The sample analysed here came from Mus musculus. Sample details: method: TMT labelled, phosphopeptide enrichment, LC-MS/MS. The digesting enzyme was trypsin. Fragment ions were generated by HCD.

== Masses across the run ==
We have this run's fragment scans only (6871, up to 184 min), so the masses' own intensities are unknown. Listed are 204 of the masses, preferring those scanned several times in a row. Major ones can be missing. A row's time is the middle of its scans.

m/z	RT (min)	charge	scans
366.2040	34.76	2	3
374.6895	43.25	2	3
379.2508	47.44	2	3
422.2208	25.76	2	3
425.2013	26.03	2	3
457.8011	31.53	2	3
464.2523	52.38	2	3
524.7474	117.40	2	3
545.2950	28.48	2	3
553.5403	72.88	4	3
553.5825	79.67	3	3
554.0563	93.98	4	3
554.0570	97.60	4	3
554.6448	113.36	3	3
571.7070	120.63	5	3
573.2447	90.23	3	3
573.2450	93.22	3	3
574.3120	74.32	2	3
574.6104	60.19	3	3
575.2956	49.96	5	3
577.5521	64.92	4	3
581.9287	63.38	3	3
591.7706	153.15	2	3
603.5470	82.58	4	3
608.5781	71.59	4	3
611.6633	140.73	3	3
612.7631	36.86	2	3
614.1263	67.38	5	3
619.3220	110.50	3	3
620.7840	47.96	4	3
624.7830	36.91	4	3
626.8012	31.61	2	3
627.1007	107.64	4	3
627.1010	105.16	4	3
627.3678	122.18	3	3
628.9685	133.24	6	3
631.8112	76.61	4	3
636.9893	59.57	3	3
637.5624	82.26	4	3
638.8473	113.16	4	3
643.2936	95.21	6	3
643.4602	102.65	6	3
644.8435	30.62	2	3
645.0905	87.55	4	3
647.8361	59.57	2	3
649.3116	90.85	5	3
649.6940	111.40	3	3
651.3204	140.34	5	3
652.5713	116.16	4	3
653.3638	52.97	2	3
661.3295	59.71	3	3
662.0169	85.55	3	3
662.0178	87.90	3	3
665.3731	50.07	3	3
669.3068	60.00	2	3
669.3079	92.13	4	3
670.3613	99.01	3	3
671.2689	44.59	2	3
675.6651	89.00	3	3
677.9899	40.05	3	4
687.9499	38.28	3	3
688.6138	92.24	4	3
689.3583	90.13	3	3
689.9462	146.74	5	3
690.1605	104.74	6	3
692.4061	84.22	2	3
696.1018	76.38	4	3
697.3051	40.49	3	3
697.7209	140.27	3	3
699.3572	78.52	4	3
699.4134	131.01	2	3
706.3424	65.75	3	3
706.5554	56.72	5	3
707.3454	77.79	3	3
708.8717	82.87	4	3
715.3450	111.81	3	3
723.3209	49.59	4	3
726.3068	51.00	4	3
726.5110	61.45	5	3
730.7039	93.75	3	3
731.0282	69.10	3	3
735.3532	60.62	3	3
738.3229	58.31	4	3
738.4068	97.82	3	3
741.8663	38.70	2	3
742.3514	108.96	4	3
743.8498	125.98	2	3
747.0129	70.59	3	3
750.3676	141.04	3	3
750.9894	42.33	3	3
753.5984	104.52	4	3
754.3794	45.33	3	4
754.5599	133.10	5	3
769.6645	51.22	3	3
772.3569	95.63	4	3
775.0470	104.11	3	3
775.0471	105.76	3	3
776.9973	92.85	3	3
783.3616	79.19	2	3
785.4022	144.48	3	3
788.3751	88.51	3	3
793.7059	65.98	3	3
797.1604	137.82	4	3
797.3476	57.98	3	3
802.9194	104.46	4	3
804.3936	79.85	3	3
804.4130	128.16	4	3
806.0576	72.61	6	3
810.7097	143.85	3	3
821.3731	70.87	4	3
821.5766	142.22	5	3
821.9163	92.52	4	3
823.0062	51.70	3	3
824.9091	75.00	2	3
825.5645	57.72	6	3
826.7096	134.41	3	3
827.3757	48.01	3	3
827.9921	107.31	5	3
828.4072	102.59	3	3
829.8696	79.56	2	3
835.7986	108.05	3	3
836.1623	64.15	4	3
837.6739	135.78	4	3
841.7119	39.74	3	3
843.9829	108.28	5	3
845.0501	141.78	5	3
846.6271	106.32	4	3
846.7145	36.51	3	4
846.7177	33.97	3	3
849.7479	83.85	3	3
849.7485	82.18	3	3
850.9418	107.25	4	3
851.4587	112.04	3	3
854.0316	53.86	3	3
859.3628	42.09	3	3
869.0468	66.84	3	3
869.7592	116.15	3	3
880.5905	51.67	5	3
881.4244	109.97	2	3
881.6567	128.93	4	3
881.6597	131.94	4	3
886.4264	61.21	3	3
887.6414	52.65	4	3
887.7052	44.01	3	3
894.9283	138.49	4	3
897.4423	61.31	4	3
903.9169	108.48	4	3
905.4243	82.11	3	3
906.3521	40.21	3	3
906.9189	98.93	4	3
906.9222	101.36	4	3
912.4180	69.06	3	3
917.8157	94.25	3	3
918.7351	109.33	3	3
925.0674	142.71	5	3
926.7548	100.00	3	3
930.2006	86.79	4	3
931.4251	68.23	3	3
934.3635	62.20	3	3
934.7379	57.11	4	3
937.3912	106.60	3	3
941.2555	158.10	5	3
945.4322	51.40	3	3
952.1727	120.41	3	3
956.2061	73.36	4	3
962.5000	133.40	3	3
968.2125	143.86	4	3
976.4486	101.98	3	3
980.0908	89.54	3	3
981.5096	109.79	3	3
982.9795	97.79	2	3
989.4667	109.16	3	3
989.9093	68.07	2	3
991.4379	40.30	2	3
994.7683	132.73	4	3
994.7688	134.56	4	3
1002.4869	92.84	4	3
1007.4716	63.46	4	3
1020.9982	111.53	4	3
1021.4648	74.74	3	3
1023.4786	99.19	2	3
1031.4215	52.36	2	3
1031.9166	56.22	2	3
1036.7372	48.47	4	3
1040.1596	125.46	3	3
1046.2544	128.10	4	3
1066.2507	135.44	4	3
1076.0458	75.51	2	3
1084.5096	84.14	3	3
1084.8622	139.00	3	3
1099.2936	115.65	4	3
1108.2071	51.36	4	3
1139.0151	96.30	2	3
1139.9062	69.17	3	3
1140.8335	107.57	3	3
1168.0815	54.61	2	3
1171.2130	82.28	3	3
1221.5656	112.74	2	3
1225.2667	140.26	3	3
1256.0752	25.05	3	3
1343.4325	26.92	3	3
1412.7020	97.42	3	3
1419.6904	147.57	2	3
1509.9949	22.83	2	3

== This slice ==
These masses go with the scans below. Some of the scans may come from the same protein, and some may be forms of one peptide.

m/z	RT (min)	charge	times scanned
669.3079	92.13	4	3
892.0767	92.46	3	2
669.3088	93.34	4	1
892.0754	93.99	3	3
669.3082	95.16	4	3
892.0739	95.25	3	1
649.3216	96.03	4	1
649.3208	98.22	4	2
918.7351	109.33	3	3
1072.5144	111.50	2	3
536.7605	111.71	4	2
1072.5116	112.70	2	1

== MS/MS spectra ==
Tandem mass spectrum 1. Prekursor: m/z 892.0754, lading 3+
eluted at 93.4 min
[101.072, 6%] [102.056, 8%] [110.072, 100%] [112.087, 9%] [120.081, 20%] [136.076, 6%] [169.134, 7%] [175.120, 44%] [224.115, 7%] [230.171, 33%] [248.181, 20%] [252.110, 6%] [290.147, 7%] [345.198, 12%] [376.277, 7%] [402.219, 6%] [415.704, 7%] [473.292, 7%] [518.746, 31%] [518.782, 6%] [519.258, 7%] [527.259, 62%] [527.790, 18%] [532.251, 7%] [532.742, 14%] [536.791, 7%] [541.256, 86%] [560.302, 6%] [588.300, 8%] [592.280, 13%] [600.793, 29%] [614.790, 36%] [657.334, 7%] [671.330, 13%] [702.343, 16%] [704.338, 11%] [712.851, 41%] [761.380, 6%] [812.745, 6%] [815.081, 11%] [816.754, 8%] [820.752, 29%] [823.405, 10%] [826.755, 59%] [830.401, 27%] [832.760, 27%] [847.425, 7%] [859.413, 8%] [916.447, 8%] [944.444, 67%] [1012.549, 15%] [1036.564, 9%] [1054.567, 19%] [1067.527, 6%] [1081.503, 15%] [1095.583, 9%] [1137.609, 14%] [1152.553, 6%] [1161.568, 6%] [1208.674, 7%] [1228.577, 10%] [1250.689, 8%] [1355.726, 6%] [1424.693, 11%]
Assignments: 101.072 is Q immonium, 102.056 is E immonium, 110.072 is H immonium, 112.087 is R-NH3 immonium, 120.081 is F immonium, 175.120 is y(1), 224.115 is internal-NH-CO, 230.171 is tag ion, 252.110 is internal-NH, 290.147 is y(2), 345.198 is b(1), 402.219 is b(2), 527.790 is y(9)-H3PO4++, 532.251 is b(7)-H2O++, 532.742 is b(7)-NH3++, 541.256 is b(7)++, 560.302 is a(3), 588.300 is b(3), 614.790 is b(8)++, 671.330 is b(9)++, 702.343 is b(4), 712.851 is b(10)-H3PO4++, 761.380 is b(11)-H3PO4++, 830.401 is b(5), 859.413 is p-H3PO4+++, 916.447 is a(6), 944.444 is b(6), 1054.567 is y(9)-H3PO4, 1081.503 is b(7), 1152.553 is y(9), 1228.577 is b(8), 1424.693 is b(10)-H3PO4
Candidate sequences:
- [+229.1629]-DGWNQNHFIT[+79.9663]PVS[+79.9663]TLERDR	tentative, 55%
- [+229.1629]-DGWNQNHFIT[+79.9663]PVST[+79.9663]LERDR	tentative, 40%

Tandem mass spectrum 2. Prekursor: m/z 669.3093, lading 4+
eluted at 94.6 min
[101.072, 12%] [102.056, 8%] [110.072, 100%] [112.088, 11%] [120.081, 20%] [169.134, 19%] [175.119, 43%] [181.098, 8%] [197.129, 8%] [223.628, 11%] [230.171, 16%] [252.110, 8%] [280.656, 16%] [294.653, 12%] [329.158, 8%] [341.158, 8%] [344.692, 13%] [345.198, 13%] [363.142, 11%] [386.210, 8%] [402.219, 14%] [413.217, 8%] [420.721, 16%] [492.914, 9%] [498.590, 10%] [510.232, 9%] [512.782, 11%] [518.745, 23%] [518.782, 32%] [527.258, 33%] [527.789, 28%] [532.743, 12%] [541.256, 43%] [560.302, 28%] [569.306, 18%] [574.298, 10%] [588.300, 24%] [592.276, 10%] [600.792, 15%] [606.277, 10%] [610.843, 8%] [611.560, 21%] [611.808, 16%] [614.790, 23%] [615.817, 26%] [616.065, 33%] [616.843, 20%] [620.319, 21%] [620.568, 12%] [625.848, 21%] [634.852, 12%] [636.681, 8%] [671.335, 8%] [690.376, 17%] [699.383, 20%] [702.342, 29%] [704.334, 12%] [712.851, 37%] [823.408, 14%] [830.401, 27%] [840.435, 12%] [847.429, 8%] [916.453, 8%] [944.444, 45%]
Assignments: 101.072 is Q immonium, 102.056 is E immonium, 110.072 is H immonium, 112.088 is R-NH3 immonium, 120.081 is F immonium, 169.134 is internal-PV-CO, 175.119 is y(1), 197.129 is internal-PV, 223.628 is y(3)++, 230.171 is tag ion, 252.110 is internal-NH, 344.692 is y(5)++, 345.198 is b(1), 386.210 is y(6)-H3PO4++, 402.219 is b(2), 527.789 is y(9)-H3PO4++, 532.743 is b(7)-NH3++, 541.256 is b(7)++, 560.302 is a(3), 588.300 is b(3), 606.277 is b(8)-NH3++, 614.790 is b(8)++, 671.335 is b(9)++, 702.342 is b(4), 712.851 is b(10)-H3PO4++, 830.401 is b(5), 916.453 is a(6), 944.444 is b(6)
Candidate sequences:
- [+229.1629]-DGWNQNHFIT[+79.9663]PVST[+79.9663]LERDR	good, 85%
- [+229.1629]-DGWNQNHFIT[+79.9663]PVS[+79.9663]TLERDR	speculative, 15%

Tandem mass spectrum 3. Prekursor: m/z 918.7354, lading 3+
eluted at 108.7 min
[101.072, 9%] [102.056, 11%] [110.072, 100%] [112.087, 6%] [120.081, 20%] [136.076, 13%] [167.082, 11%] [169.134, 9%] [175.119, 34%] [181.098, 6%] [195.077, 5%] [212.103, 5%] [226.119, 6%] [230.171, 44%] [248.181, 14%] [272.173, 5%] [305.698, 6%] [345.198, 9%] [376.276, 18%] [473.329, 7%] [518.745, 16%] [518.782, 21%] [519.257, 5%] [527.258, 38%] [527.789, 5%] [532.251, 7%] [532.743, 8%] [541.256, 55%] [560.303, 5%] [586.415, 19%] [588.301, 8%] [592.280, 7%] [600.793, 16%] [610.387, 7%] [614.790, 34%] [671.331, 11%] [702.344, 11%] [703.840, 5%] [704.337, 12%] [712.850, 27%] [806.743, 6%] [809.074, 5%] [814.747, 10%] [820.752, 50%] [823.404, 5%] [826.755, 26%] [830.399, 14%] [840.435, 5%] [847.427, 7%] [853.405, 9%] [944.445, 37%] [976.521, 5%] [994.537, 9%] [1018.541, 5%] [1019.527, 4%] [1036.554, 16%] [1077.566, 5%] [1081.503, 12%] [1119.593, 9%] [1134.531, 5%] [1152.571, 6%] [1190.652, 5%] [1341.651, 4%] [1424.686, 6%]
Relative to scan 2, this peptide measures about 79.98 Da heavier. Recurring here: scan 2's b(3), b(4), b(5), b(6), b(7)++, b(8)++, b(9)++ and y(1).
Assignments: 101.072 is Q immonium, 102.056 is E immonium, 110.072 is H immonium, 112.087 is R-NH3 immonium, 120.081 is F immonium, 175.119 is y(1), 230.171 is tag ion, 345.198 is b(1), 532.251 is b(7)-H2O++, 532.743 is b(7)-NH3++, 541.256 is b(7)++, 560.303 is a(3), 588.301 is b(3), 614.790 is b(8)++, 671.331 is b(9)++, 702.344 is b(4), 712.850 is b(10)-H3PO4++, 830.399 is b(5), 944.445 is b(6), 1081.503 is b(7), 1134.531 is y(9)-H3PO4, 1341.651 is b(9), 1424.686 is b(10)-H3PO4
Candidate sequences:
- [+229.1629]-DGWNQNHFIT[+79.9663]PVS[+79.9663]T[+79.9663]LERDR	firm, 98%

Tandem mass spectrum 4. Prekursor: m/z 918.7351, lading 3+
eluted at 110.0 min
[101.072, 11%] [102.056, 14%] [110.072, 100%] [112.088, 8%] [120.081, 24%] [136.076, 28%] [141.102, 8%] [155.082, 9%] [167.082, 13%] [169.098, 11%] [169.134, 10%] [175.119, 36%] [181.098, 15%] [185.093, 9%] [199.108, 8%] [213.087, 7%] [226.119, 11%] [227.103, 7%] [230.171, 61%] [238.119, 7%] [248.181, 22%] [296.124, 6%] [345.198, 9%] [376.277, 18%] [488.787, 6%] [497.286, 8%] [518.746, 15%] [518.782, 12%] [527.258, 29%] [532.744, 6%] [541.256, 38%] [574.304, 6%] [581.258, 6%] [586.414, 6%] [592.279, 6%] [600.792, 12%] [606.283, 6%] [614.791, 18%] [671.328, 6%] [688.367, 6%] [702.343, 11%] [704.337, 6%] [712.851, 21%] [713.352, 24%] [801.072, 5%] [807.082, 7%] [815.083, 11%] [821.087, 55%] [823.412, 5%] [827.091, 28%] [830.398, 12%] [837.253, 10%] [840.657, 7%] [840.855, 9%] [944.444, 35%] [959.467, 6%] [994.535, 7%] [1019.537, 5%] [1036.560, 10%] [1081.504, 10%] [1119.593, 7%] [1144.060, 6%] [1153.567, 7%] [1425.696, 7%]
The same precursor as scan 3. Recurring here: that scan's b(4), b(5), b(6), b(7), b(7)++, b(8)++, b(9)++ and y(1).
Assignments: 101.072 is Q immonium, 102.056 is E immonium, 110.072 is H immonium, 112.088 is R-NH3 immonium, 120.081 is F immonium, 175.119 is y(1), 230.171 is tag ion, 345.198 is b(1), 532.744 is b(7)-NH3++, 541.256 is b(7)++, 606.283 is b(8)-NH3++, 614.791 is b(8)++, 671.328 is b(9)++, 702.343 is b(4), 712.851 is b(10)-H3PO4++, 713.352 is b(10)-H3PO4++ isotope, 830.398 is b(5), 944.444 is b(6), 1081.504 is b(7)
Candidate sequences:
- [+229.1629]-DGWNQNHFIT[+79.9663]PVS[+79.9663]T[+79.9663]LERDR	good, 95%

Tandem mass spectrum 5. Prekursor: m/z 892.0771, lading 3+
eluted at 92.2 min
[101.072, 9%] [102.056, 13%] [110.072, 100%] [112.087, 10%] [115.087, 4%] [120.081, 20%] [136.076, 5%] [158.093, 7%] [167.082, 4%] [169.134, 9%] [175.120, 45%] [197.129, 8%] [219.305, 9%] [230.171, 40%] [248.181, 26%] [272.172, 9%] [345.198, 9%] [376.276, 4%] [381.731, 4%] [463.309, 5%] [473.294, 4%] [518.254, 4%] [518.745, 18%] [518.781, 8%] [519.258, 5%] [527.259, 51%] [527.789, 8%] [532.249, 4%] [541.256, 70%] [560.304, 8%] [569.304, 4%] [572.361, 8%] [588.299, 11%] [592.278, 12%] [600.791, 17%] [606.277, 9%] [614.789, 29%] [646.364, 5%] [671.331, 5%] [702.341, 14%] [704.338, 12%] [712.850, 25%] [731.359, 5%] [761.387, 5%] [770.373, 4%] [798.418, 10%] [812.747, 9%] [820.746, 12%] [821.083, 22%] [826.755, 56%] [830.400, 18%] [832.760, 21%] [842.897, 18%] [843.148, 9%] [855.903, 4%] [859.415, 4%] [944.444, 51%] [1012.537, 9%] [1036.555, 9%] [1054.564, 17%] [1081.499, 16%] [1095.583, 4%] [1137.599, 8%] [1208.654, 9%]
The same neutral mass as scan 2, at another charge, but 2 min earlier. A modification may sit on another residue here, which would move the fragments between the two sites. Shared peaks include that scan's b(3), b(4), b(5), b(6), b(7)++, b(8)++, b(9)++ and y(1).
Assignments: 101.072 is Q immonium, 102.056 is E immonium, 110.072 is H immonium, 112.087 is R-NH3 immonium, 120.081 is F immonium, 158.093 is y(1)-NH3, 169.134 is internal-PV-CO, 175.120 is y(1), 197.129 is internal-PV, 230.171 is tag ion, 345.198 is b(1), 527.789 is y(9)-H3PO4++, 532.249 is b(7)-H2O++, 541.256 is b(7)++, 560.304 is a(3), 588.299 is b(3), 606.277 is b(8)-NH3++, 614.789 is b(8)++, 671.331 is b(9)++, 702.341 is b(4), 712.850 is b(10)-H3PO4++, 830.400 is b(5), 859.415 is p-H3PO4+++, 944.444 is b(6), 1054.564 is y(9)-H3PO4, 1081.499 is b(7)
Candidate sequences:
- [+229.1629]-DGWNQNHFIT[+79.9663]PVS[+79.9663]TLERDR	tentative, 60%
- [+229.1629]-DGWNQNHFIT[+79.9663]PVST[+79.9663]LERDR	tentative, 40%

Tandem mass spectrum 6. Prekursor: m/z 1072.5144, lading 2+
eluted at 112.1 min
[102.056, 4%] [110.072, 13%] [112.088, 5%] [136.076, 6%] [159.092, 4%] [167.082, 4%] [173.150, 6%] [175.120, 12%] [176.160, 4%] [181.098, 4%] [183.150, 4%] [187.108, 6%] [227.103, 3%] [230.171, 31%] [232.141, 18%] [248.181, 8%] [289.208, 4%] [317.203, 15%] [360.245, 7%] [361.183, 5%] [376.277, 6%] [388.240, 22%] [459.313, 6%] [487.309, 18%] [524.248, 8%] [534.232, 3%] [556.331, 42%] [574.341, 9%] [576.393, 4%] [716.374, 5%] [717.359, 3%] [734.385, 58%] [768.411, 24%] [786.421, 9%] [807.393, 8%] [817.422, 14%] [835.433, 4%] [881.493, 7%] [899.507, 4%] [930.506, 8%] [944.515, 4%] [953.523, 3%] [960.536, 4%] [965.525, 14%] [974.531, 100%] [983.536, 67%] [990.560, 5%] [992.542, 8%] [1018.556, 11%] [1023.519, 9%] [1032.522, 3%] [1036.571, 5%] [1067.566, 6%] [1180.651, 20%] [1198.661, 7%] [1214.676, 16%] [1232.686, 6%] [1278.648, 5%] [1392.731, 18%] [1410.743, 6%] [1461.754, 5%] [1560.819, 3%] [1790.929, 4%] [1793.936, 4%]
Assignments: 102.056 is E immonium, 110.072 is H immonium, 112.088 is R-NH3 immonium, 136.076 is Y immonium, 175.120 is y(1), 230.171 is tag ion, 232.141 is y(2), 289.208 is a(1), 317.203 is b(1), 360.245 is a(2), 361.183 is y(3), 388.240 is b(2), 459.313 is a(3), 487.309 is b(3), 524.248 is y(4), 556.331 is b(4)-H3PO4, 716.374 is y(6)-H2O, 717.359 is y(6)-NH3, 734.385 is y(6), 768.411 is b(6)-H3PO4, 817.422 is y(7)-H3PO4, 881.493 is b(7)-H3PO4, 930.506 is y(8)-H3PO4, 1018.556 is b(8)-H3PO4, 1023.519 is p-H3PO4++, 1067.566 is y(9)-H3PO4, 1180.651 is y(10)-H3PO4, 1392.731 is y(12)-H3PO4
Candidate sequences:
- [+229.1629]-SAVS[+79.9663]PDLHIT[+79.9663]PIYEGR	firm, 99%

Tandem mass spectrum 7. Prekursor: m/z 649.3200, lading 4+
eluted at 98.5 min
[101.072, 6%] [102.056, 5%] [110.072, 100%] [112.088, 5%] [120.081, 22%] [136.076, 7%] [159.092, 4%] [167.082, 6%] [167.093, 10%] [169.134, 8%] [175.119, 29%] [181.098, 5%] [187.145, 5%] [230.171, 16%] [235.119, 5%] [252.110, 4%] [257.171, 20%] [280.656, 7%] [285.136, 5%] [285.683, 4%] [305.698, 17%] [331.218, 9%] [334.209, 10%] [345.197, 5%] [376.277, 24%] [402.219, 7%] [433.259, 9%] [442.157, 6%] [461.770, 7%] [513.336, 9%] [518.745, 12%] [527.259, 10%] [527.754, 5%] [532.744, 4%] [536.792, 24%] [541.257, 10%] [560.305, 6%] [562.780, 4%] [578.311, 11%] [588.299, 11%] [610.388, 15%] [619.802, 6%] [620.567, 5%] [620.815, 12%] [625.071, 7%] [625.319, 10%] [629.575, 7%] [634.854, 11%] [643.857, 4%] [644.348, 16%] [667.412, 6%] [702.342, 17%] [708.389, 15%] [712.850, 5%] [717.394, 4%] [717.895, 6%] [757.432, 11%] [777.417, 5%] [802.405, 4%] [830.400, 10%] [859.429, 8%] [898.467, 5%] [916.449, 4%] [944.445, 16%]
Compared with scan 2, the neutral mass is about 79.96 Da lighter. The peaks in common include that scan's b(1), b(2), b(3), b(4), b(5), b(6), b(7)++ and y(1).
Assignments: 101.072 is Q immonium, 102.056 is E immonium, 110.072 is H immonium, 112.088 is R-NH3 immonium, 120.081 is F immonium, 159.092 is W immonium, 175.119 is y(1), 230.171 is tag ion, 252.110 is internal-NH, 285.136 is internal-HF, 345.197 is b(1), 402.219 is b(2), 532.744 is b(7)-NH3++, 536.792 is y(9)++, 541.257 is b(7)++, 560.305 is a(3), 578.311 is y(10)-H3PO4++, 588.299 is b(3), 634.854 is y(11)-H3PO4++, 702.342 is b(4), 708.389 is y(12)-H3PO4++, 712.850 is b(10)-H3PO4++, 802.405 is a(5), 830.400 is b(5), 859.429 is y(7)-NH3, 916.449 is a(6), 944.445 is b(6)
Candidate sequences:
- [+229.1629]-DGWNQNHFIT[+79.9663]PVSTLERDR	firm, 99%

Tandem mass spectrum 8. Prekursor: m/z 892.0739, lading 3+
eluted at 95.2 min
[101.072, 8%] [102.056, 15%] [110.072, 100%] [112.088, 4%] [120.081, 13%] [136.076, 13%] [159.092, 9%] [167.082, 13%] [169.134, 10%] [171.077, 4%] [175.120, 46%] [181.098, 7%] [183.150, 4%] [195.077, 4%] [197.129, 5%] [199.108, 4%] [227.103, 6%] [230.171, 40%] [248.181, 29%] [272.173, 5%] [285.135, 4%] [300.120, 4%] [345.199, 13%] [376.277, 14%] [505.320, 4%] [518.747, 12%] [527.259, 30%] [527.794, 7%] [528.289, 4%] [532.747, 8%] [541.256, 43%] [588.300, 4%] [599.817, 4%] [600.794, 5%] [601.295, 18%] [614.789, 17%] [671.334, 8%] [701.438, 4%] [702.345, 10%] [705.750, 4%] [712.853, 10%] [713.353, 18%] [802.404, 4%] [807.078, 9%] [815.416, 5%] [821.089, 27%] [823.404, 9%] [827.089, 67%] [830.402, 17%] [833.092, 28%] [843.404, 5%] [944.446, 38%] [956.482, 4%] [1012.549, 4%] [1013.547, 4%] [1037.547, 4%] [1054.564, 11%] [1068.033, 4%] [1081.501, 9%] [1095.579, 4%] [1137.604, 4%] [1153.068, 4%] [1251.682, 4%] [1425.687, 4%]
Same neutral mass as scan 2, in a different charge state. A modification may sit on another residue here, which would move the fragments between the two sites. Recurring here: scan 2's b(3), b(4), b(5), b(6), b(7)++, b(8)++, b(9)++ and y(1).
Assignments: 101.072 is Q immonium, 102.056 is E immonium, 110.072 is H immonium, 112.088 is R-NH3 immonium, 120.081 is F immonium, 159.092 is W immonium, 169.134 is internal-PV-CO, 175.120 is y(1), 197.129 is internal-PV, 230.171 is tag ion, 285.135 is internal-HF, 345.199 is b(1), 532.747 is b(7)-NH3++, 541.256 is b(7)++, 588.300 is b(3), 614.789 is b(8)++, 671.334 is b(9)++, 702.345 is b(4), 712.853 is b(10)-H3PO4++, 802.404 is a(5), 830.402 is b(5), 944.446 is b(6), 1054.564 is y(9)-H3PO4, 1081.501 is b(7)
Candidate sequences:
- [+229.1629]-DGWNQNHFIT[+79.9663]PVS[+79.9663]TLERDR	tentative, 60%
- [+229.1629]-DGWNQNHFIT[+79.9663]PVST[+79.9663]LERDR	tentative, 40%

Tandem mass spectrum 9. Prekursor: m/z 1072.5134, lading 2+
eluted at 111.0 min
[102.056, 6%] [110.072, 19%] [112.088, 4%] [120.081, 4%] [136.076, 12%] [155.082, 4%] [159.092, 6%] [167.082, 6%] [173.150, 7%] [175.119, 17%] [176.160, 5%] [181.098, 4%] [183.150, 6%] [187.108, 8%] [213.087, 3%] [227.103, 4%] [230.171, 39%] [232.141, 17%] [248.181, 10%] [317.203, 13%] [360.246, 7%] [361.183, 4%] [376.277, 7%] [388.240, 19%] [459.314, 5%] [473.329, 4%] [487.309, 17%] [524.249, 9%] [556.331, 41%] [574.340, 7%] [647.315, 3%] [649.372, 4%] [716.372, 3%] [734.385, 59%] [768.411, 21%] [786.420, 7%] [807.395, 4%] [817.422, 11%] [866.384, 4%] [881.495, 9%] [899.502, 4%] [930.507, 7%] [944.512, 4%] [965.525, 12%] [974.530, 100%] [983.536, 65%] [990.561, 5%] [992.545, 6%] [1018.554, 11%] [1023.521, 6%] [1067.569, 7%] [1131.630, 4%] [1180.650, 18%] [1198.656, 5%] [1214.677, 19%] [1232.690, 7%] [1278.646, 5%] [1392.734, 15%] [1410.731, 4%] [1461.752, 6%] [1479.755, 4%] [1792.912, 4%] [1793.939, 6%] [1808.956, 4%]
The same precursor as scan 6. Recurring here: that scan's b(1), b(2), b(3), y(1), y(2), y(3), y(4) and y(6).
Assignments: 102.056 is E immonium, 110.072 is H immonium, 112.088 is R-NH3 immonium, 136.076 is Y immonium, 175.119 is y(1), 213.087 is internal-PD, 230.171 is tag ion, 232.141 is y(2), 317.203 is b(1), 360.246 is a(2), 361.183 is y(3), 388.240 is b(2), 459.314 is a(3), 487.309 is b(3), 524.249 is y(4), 556.331 is b(4)-H3PO4, 716.372 is y(6)-H2O, 734.385 is y(6), 768.411 is b(6)-H3PO4, 817.422 is y(7)-H3PO4, 866.384 is b(6), 881.495 is b(7)-H3PO4, 930.507 is y(8)-H3PO4, 1018.554 is b(8)-H3PO4, 1023.521 is p-H3PO4++, 1067.569 is y(9)-H3PO4, 1131.630 is b(9)-H3PO4, 1180.650 is y(10)-H3PO4, 1392.734 is y(12)-H3PO4
Candidate sequences:
- [+229.1629]-SAVS[+79.9663]PDLHIT[+79.9663]PIYEGR	firm, 99%

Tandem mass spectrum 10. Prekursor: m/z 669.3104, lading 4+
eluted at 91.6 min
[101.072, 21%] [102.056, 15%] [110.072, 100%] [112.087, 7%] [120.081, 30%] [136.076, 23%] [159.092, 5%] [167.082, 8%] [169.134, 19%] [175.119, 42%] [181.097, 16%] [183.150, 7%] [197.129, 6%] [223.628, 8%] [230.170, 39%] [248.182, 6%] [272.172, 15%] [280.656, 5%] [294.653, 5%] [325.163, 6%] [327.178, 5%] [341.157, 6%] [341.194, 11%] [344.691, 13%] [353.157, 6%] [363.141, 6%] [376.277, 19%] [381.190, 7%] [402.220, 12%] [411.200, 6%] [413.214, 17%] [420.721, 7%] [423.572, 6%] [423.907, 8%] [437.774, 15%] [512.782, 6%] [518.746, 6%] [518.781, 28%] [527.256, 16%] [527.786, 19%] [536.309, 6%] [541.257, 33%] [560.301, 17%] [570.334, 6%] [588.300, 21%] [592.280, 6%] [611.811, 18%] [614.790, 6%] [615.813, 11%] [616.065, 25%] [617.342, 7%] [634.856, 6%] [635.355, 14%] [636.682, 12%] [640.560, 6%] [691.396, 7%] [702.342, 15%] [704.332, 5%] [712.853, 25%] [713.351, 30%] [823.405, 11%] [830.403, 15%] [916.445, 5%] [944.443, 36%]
Same precursor as scan 2, but 3 min earlier. A modification may sit on another residue here, which would move the fragments between the two sites. The peaks in common include scan 2's b(4), b(5), b(6), b(7)++, b(8)++, y(1), y(3)++ and y(5)++.
Assignments: 101.072 is Q immonium, 102.056 is E immonium, 110.072 is H immonium, 112.087 is R-NH3 immonium, 120.081 is F immonium, 159.092 is W immonium, 169.134 is internal-PV-CO, 175.119 is y(1), 197.129 is internal-PV, 223.628 is y(3)++, 230.170 is tag ion, 344.691 is y(5)++, 402.220 is b(2), 527.786 is y(9)-H3PO4++, 541.257 is b(7)++, 560.301 is a(3), 588.300 is b(3), 614.790 is b(8)++, 702.342 is b(4), 712.853 is b(10)-H3PO4++, 713.351 is b(10)-H3PO4++ isotope, 830.403 is b(5), 916.445 is a(6), 944.443 is b(6)
Candidate sequences:
- [+229.1629]-DGWNQNHFIT[+79.9663]PVS[+79.9663]TLERDR	tentative, 50%
- [+229.1629]-DGWNQNHFIT[+79.9663]PVST[+79.9663]LERDR	tentative, 45%

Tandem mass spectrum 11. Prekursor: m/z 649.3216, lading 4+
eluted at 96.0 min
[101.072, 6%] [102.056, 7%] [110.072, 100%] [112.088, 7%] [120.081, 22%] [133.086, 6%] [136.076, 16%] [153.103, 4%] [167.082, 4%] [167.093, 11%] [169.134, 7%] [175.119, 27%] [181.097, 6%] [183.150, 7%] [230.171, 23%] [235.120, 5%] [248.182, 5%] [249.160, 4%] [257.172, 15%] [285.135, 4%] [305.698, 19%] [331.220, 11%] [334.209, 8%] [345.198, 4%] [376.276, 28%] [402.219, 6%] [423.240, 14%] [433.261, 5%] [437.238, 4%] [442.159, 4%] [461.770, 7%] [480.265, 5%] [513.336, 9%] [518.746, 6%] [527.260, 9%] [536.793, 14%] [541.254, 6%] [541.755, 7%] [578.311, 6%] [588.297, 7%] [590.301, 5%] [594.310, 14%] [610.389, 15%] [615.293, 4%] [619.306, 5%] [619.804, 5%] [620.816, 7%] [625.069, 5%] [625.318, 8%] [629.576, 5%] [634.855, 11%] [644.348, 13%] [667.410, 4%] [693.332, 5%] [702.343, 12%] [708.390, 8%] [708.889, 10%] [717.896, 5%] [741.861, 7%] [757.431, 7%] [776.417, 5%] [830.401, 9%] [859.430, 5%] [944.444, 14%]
The same precursor as scan 7, but 2 min earlier. Recurring here: scan 7's b(2), b(3), b(4), b(5), b(6), b(7)++, y(1) and y(9)++.
Assignments: 101.072 is Q immonium, 102.056 is E immonium, 110.072 is H immonium, 112.088 is R-NH3 immonium, 120.081 is F immonium, 175.119 is y(1), 230.171 is tag ion, 345.198 is b(1), 402.219 is b(2), 536.793 is y(9)++, 541.254 is b(7)++, 541.755 is b(7)++ isotope, 578.311 is y(10)-H3PO4++, 588.297 is b(3), 634.855 is y(11)-H3PO4++, 702.343 is b(4), 708.390 is y(12)-H3PO4++, 708.889 is y(12)-H3PO4++ isotope, 830.401 is b(5), 859.430 is y(7)-NH3, 944.444 is b(6)
Candidate sequences:
- [+229.1629]-DGWNQNHFIT[+79.9663]PVSTLERDR	firm, 99%

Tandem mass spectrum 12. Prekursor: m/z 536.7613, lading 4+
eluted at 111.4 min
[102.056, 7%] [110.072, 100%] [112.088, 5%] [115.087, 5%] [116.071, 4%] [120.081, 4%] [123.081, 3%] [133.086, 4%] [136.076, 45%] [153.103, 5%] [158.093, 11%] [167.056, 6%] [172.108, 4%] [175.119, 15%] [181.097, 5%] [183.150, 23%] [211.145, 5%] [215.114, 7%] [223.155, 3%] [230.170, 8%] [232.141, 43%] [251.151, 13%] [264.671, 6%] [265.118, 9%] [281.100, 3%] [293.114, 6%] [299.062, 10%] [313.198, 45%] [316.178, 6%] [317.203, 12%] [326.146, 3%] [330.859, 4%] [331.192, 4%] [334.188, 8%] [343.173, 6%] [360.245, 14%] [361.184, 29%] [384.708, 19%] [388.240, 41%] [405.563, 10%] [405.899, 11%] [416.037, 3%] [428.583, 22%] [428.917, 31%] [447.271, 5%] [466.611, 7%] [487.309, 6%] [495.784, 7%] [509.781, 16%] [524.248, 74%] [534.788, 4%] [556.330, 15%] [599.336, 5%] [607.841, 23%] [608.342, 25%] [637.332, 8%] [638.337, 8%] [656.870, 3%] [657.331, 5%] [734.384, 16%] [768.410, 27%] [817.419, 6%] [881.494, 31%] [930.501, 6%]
Same neutral mass as scan 6, at another charge. Recurring here: scan 6's b(1), b(2), b(3), y(1), y(2), y(3), y(4) and y(6).
Assignments: 102.056 is E immonium, 110.072 is H immonium, 112.088 is R-NH3 immonium, 136.076 is Y immonium, 158.093 is y(1)-NH3, 175.119 is y(1), 181.097 is y(3)++, 183.150 is internal-PI-CO, 211.145 is internal-PI, 215.114 is y(2)-NH3, 223.155 is internal-LH-CO, 230.170 is tag ion, 232.141 is y(2), 251.151 is internal-LH, 265.118 is internal-YE-CO, 293.114 is internal-YE, 317.203 is b(1), 343.173 is y(3)-H2O, 360.245 is a(2), 361.184 is y(3), 388.240 is b(2), 487.309 is b(3), 509.781 is b(8)-H3PO4++, 524.248 is y(4), 556.330 is b(4)-H3PO4, 637.332 is y(5), 734.384 is y(6), 768.410 is b(6)-H3PO4, 817.419 is y(7)-H3PO4, 881.494 is b(7)-H3PO4, 930.501 is y(8)-H3PO4
Candidate sequences:
- [+229.1629]-SAVS[+79.9663]PDLHIT[+79.9663]PIYEGR	firm, 99%

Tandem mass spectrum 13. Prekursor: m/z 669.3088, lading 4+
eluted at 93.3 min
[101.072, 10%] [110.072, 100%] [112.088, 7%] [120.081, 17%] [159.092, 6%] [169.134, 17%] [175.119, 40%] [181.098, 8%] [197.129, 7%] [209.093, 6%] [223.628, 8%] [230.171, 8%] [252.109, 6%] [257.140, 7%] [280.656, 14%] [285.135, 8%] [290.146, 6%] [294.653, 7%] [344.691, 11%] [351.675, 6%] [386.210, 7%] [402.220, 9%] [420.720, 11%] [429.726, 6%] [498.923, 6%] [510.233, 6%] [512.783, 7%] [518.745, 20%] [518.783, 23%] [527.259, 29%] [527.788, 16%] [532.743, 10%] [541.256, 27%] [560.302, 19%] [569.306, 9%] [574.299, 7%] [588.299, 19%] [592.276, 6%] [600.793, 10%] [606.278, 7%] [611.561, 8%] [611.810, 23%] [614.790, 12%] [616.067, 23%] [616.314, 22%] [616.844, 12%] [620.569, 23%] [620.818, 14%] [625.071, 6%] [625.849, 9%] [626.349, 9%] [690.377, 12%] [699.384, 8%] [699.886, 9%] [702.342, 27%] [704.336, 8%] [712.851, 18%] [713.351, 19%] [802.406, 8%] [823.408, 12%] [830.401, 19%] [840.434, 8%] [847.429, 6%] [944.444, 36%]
The same precursor as scan 2. Shared peaks include that scan's b(4), b(5), b(6), b(7)++, b(8)++, y(1), y(3)++ and y(5)++.
Assignments: 101.072 is Q immonium, 110.072 is H immonium, 112.088 is R-NH3 immonium, 120.081 is F immonium, 159.092 is W immonium, 169.134 is internal-PV-CO, 175.119 is y(1), 197.129 is internal-PV, 223.628 is y(3)++, 230.171 is tag ion, 252.109 is internal-NH, 257.140 is internal-HF-CO, 285.135 is internal-HF, 290.146 is y(2), 344.691 is y(5)++, 386.210 is y(6)-H3PO4++, 402.220 is b(2), 429.726 is y(7)-H3PO4++, 527.788 is y(9)-H3PO4++, 532.743 is b(7)-NH3++, 541.256 is b(7)++, 560.302 is a(3), 588.299 is b(3), 606.278 is b(8)-NH3++, 614.790 is b(8)++, 702.342 is b(4), 712.851 is b(10)-H3PO4++, 713.351 is b(10)-H3PO4++ isotope, 802.406 is a(5), 830.401 is b(5), 944.444 is b(6)
Candidate sequences:
- [+229.1629]-DGWNQNHFIT[+79.9663]PVST[+79.9663]LERDR	good, 85%
- [+229.1629]-DGWNQNHFIT[+79.9663]PVS[+79.9663]TLERDR	speculative, 15%

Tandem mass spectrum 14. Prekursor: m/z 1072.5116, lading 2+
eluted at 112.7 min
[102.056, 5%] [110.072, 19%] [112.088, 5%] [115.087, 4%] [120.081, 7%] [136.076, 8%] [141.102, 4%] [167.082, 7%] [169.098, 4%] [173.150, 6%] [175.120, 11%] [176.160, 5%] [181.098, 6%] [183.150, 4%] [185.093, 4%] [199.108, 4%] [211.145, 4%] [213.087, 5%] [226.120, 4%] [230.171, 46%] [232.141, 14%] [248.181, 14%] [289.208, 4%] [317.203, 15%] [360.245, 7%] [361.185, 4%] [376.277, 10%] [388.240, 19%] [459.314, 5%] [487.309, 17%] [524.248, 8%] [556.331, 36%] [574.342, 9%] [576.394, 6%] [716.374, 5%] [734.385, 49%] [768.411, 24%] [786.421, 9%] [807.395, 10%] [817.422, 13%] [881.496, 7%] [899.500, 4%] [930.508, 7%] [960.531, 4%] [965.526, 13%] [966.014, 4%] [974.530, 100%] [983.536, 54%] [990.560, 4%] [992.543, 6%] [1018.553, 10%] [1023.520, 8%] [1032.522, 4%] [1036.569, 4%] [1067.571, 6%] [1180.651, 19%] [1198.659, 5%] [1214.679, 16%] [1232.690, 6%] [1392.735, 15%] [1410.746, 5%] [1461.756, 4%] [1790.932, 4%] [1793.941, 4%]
The same precursor as scan 9, but 2 min later. Shared peaks include scan 9's b(1), b(2), b(3), y(1), y(2), y(3), y(4) and y(6).
Assignments: 102.056 is E immonium, 110.072 is H immonium, 112.088 is R-NH3 immonium, 136.076 is Y immonium, 175.120 is y(1), 183.150 is internal-PI-CO, 185.093 is internal-PD-CO, 211.145 is internal-PI, 213.087 is internal-PD, 230.171 is tag ion, 232.141 is y(2), 289.208 is a(1), 317.203 is b(1), 360.245 is a(2), 361.185 is y(3), 388.240 is b(2), 459.314 is a(3), 487.309 is b(3), 524.248 is y(4), 556.331 is b(4)-H3PO4, 716.374 is y(6)-H2O, 734.385 is y(6), 768.411 is b(6)-H3PO4, 817.422 is y(7)-H3PO4, 881.496 is b(7)-H3PO4, 930.508 is y(8)-H3PO4, 1018.553 is b(8)-H3PO4, 1023.520 is p-H3PO4++, 1067.571 is y(9)-H3PO4, 1180.651 is y(10)-H3PO4, 1392.735 is y(12)-H3PO4
Candidate sequences:
- [+229.1629]-SAVS[+79.9663]PDLHIT[+79.9663]PIYEGR	firm, 99%

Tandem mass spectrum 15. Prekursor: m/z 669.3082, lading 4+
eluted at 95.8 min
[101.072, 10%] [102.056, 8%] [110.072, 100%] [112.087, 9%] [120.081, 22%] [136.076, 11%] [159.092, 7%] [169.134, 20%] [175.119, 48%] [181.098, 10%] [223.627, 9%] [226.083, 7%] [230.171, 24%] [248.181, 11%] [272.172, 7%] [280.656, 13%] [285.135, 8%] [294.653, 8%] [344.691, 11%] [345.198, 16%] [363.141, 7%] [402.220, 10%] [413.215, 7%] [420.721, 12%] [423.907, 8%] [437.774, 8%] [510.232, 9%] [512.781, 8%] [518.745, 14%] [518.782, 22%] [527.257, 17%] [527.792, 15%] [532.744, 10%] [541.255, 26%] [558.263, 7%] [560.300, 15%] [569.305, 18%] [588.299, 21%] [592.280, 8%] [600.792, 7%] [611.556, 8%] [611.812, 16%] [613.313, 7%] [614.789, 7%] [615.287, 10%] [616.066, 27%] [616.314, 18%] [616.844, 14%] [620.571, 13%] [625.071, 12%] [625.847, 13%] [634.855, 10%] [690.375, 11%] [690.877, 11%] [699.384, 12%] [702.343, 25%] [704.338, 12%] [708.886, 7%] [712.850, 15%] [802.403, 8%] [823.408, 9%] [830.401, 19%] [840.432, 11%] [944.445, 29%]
Same precursor as scan 13, but 2 min later. A modification may sit on another residue here, which would move the fragments between the two sites. Shared peaks include scan 13's b(4), b(5), b(6), b(7)++, b(8)++, y(1), y(3)++ and y(5)++.
Assignments: 101.072 is Q immonium, 102.056 is E immonium, 110.072 is H immonium, 112.087 is R-NH3 immonium, 120.081 is F immonium, 159.092 is W immonium, 175.119 is y(1), 223.627 is y(3)++, 230.171 is tag ion, 285.135 is internal-HF, 344.691 is y(5)++, 345.198 is b(1), 402.220 is b(2), 527.792 is y(9)-H3PO4++, 532.744 is b(7)-NH3++, 541.255 is b(7)++, 558.263 is y(4)-NH3, 560.300 is a(3), 588.299 is b(3), 614.789 is b(8)++, 615.287 is b(8)++ isotope, 702.343 is b(4), 712.850 is b(10)-H3PO4++, 802.403 is a(5), 830.401 is b(5), 944.445 is b(6)
Candidate sequences:
- [+229.1629]-DGWNQNHFIT[+79.9663]PVS[+79.9663]TLERDR	tentative, 60%
- [+229.1629]-DGWNQNHFIT[+79.9663]PVST[+79.9663]LERDR	tentative, 40%

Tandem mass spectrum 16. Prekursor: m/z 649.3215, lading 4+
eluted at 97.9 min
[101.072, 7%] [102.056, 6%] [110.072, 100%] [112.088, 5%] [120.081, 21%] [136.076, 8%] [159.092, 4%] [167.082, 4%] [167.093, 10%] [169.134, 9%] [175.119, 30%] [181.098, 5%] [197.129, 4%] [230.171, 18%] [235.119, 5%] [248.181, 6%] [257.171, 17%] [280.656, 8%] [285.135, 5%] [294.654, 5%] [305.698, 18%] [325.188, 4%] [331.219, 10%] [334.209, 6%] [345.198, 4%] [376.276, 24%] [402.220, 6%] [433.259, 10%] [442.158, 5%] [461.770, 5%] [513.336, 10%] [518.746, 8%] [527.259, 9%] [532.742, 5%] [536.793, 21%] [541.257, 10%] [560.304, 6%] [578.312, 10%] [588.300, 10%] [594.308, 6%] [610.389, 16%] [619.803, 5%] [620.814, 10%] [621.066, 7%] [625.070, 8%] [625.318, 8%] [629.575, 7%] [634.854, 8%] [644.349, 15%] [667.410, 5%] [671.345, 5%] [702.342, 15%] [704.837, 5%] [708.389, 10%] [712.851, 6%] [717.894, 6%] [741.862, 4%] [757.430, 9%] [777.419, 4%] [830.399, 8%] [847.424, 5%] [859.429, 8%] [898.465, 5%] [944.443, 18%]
The same precursor as scan 11, but 2 min later. The peaks in common include that scan's b(2), b(3), b(4), b(5), b(6), b(7)++, y(1) and y(9)++.
Assignments: 101.072 is Q immonium, 102.056 is E immonium, 110.072 is H immonium, 112.088 is R-NH3 immonium, 120.081 is F immonium, 159.092 is W immonium, 169.134 is internal-PV-CO, 175.119 is y(1), 197.129 is internal-PV, 230.171 is tag ion, 285.135 is internal-HF, 345.198 is b(1), 402.220 is b(2), 532.742 is b(7)-NH3++, 536.793 is y(9)++, 541.257 is b(7)++, 560.304 is a(3), 578.312 is y(10)-H3PO4++, 588.300 is b(3), 634.854 is y(11)-H3PO4++, 671.345 is y(5)-NH3, 702.342 is b(4), 708.389 is y(12)-H3PO4++, 712.851 is b(10)-H3PO4++, 830.399 is b(5), 859.429 is y(7)-NH3, 944.443 is b(6)
Candidate sequences:
- [+229.1629]-DGWNQNHFIT[+79.9663]PVSTLERDR	firm, 99%

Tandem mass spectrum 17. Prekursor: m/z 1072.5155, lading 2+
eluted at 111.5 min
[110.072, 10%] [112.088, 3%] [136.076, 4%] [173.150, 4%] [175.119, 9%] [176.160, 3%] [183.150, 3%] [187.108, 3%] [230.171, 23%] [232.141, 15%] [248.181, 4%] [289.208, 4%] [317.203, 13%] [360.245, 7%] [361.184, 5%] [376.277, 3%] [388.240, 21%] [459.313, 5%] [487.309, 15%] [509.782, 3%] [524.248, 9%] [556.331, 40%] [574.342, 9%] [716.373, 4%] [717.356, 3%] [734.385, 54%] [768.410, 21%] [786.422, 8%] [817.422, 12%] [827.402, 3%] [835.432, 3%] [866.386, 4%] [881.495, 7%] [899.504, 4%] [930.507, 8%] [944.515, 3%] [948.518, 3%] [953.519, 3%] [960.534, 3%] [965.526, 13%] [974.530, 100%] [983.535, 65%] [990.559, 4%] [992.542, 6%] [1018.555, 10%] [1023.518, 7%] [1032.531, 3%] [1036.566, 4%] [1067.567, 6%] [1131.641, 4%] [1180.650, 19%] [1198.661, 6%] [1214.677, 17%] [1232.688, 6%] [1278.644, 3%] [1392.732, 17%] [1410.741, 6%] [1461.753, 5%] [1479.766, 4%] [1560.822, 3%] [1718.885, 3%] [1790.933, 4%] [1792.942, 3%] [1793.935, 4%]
The same neutral mass as scan 12, in a different charge state and at about the same time. Recurring here: that scan's b(1), b(2), b(3), y(1), y(2), y(3), y(4) and y(6).
Assignments: 110.072 is H immonium, 112.088 is R-NH3 immonium, 136.076 is Y immonium, 175.119 is y(1), 230.171 is tag ion, 232.141 is y(2), 289.208 is a(1), 317.203 is b(1), 360.245 is a(2), 361.184 is y(3), 388.240 is b(2), 459.313 is a(3), 487.309 is b(3), 509.782 is b(8)-H3PO4++, 524.248 is y(4), 556.331 is b(4)-H3PO4, 716.373 is y(6)-H2O, 717.356 is y(6)-NH3, 734.385 is y(6), 768.410 is b(6)-H3PO4, 817.422 is y(7)-H3PO4, 866.386 is b(6), 881.495 is b(7)-H3PO4, 930.507 is y(8)-H3PO4, 1018.555 is b(8)-H3PO4, 1023.518 is p-H3PO4++, 1067.567 is y(9)-H3PO4, 1131.641 is b(9)-H3PO4, 1180.650 is y(10)-H3PO4, 1392.732 is y(12)-H3PO4
Candidate sequences:
- [+229.1629]-SAVS[+79.9663]PDLHIT[+79.9663]PIYEGR	firm, 99%

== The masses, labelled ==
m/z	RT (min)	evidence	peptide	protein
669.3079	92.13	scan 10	[+229.1629]-DGWNQNHFIT[+79.9663]PVS[+79.9663]TLERDR (site uncertain)	Pkp4
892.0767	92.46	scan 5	[+229.1629]-DGWNQNHFIT[+79.9663]PVS[+79.9663]TLERDR (site uncertain)	Pkp4
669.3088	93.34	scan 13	[+229.1629]-DGWNQNHFIT[+79.9663]PVST[+79.9663]LERDR (site uncertain)	Pkp4
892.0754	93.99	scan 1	[+229.1629]-DGWNQNHFIT[+79.9663]PVS[+79.9663]TLERDR (site uncertain)	Pkp4
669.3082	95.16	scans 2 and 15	[+229.1629]-DGWNQNHFIT[+79.9663]PVST[+79.9663]LERDR (site uncertain)	Pkp4
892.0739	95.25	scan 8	[+229.1629]-DGWNQNHFIT[+79.9663]PVS[+79.9663]TLERDR (site uncertain)	Pkp4
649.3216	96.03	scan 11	[+229.1629]-DGWNQNHFIT[+79.9663]PVSTLERDR	Pkp4
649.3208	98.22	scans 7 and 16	[+229.1629]-DGWNQNHFIT[+79.9663]PVSTLERDR	Pkp4
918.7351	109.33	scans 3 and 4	[+229.1629]-DGWNQNHFIT[+79.9663]PVS[+79.9663]T[+79.9663]LERDR	Pkp4
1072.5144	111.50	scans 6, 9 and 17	[+229.1629]-SAVS[+79.9663]PDLHIT[+79.9663]PIYEGR	Pkp4
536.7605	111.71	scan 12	[+229.1629]-SAVS[+79.9663]PDLHIT[+79.9663]PIYEGR	Pkp4
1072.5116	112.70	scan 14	[+229.1629]-SAVS[+79.9663]PDLHIT[+79.9663]PIYEGR	Pkp4

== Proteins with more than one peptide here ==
- Scans 1, 2, 3, 4, 5, 6, 7, 8, 9, 10, 11, 12, 13, 14, 15, 16 and 17: 2 peptides of Plakophilin-4 (Pkp4, Q68FH0). These scans cover residues 402-417 and 1003-1021 of its 1190 residues.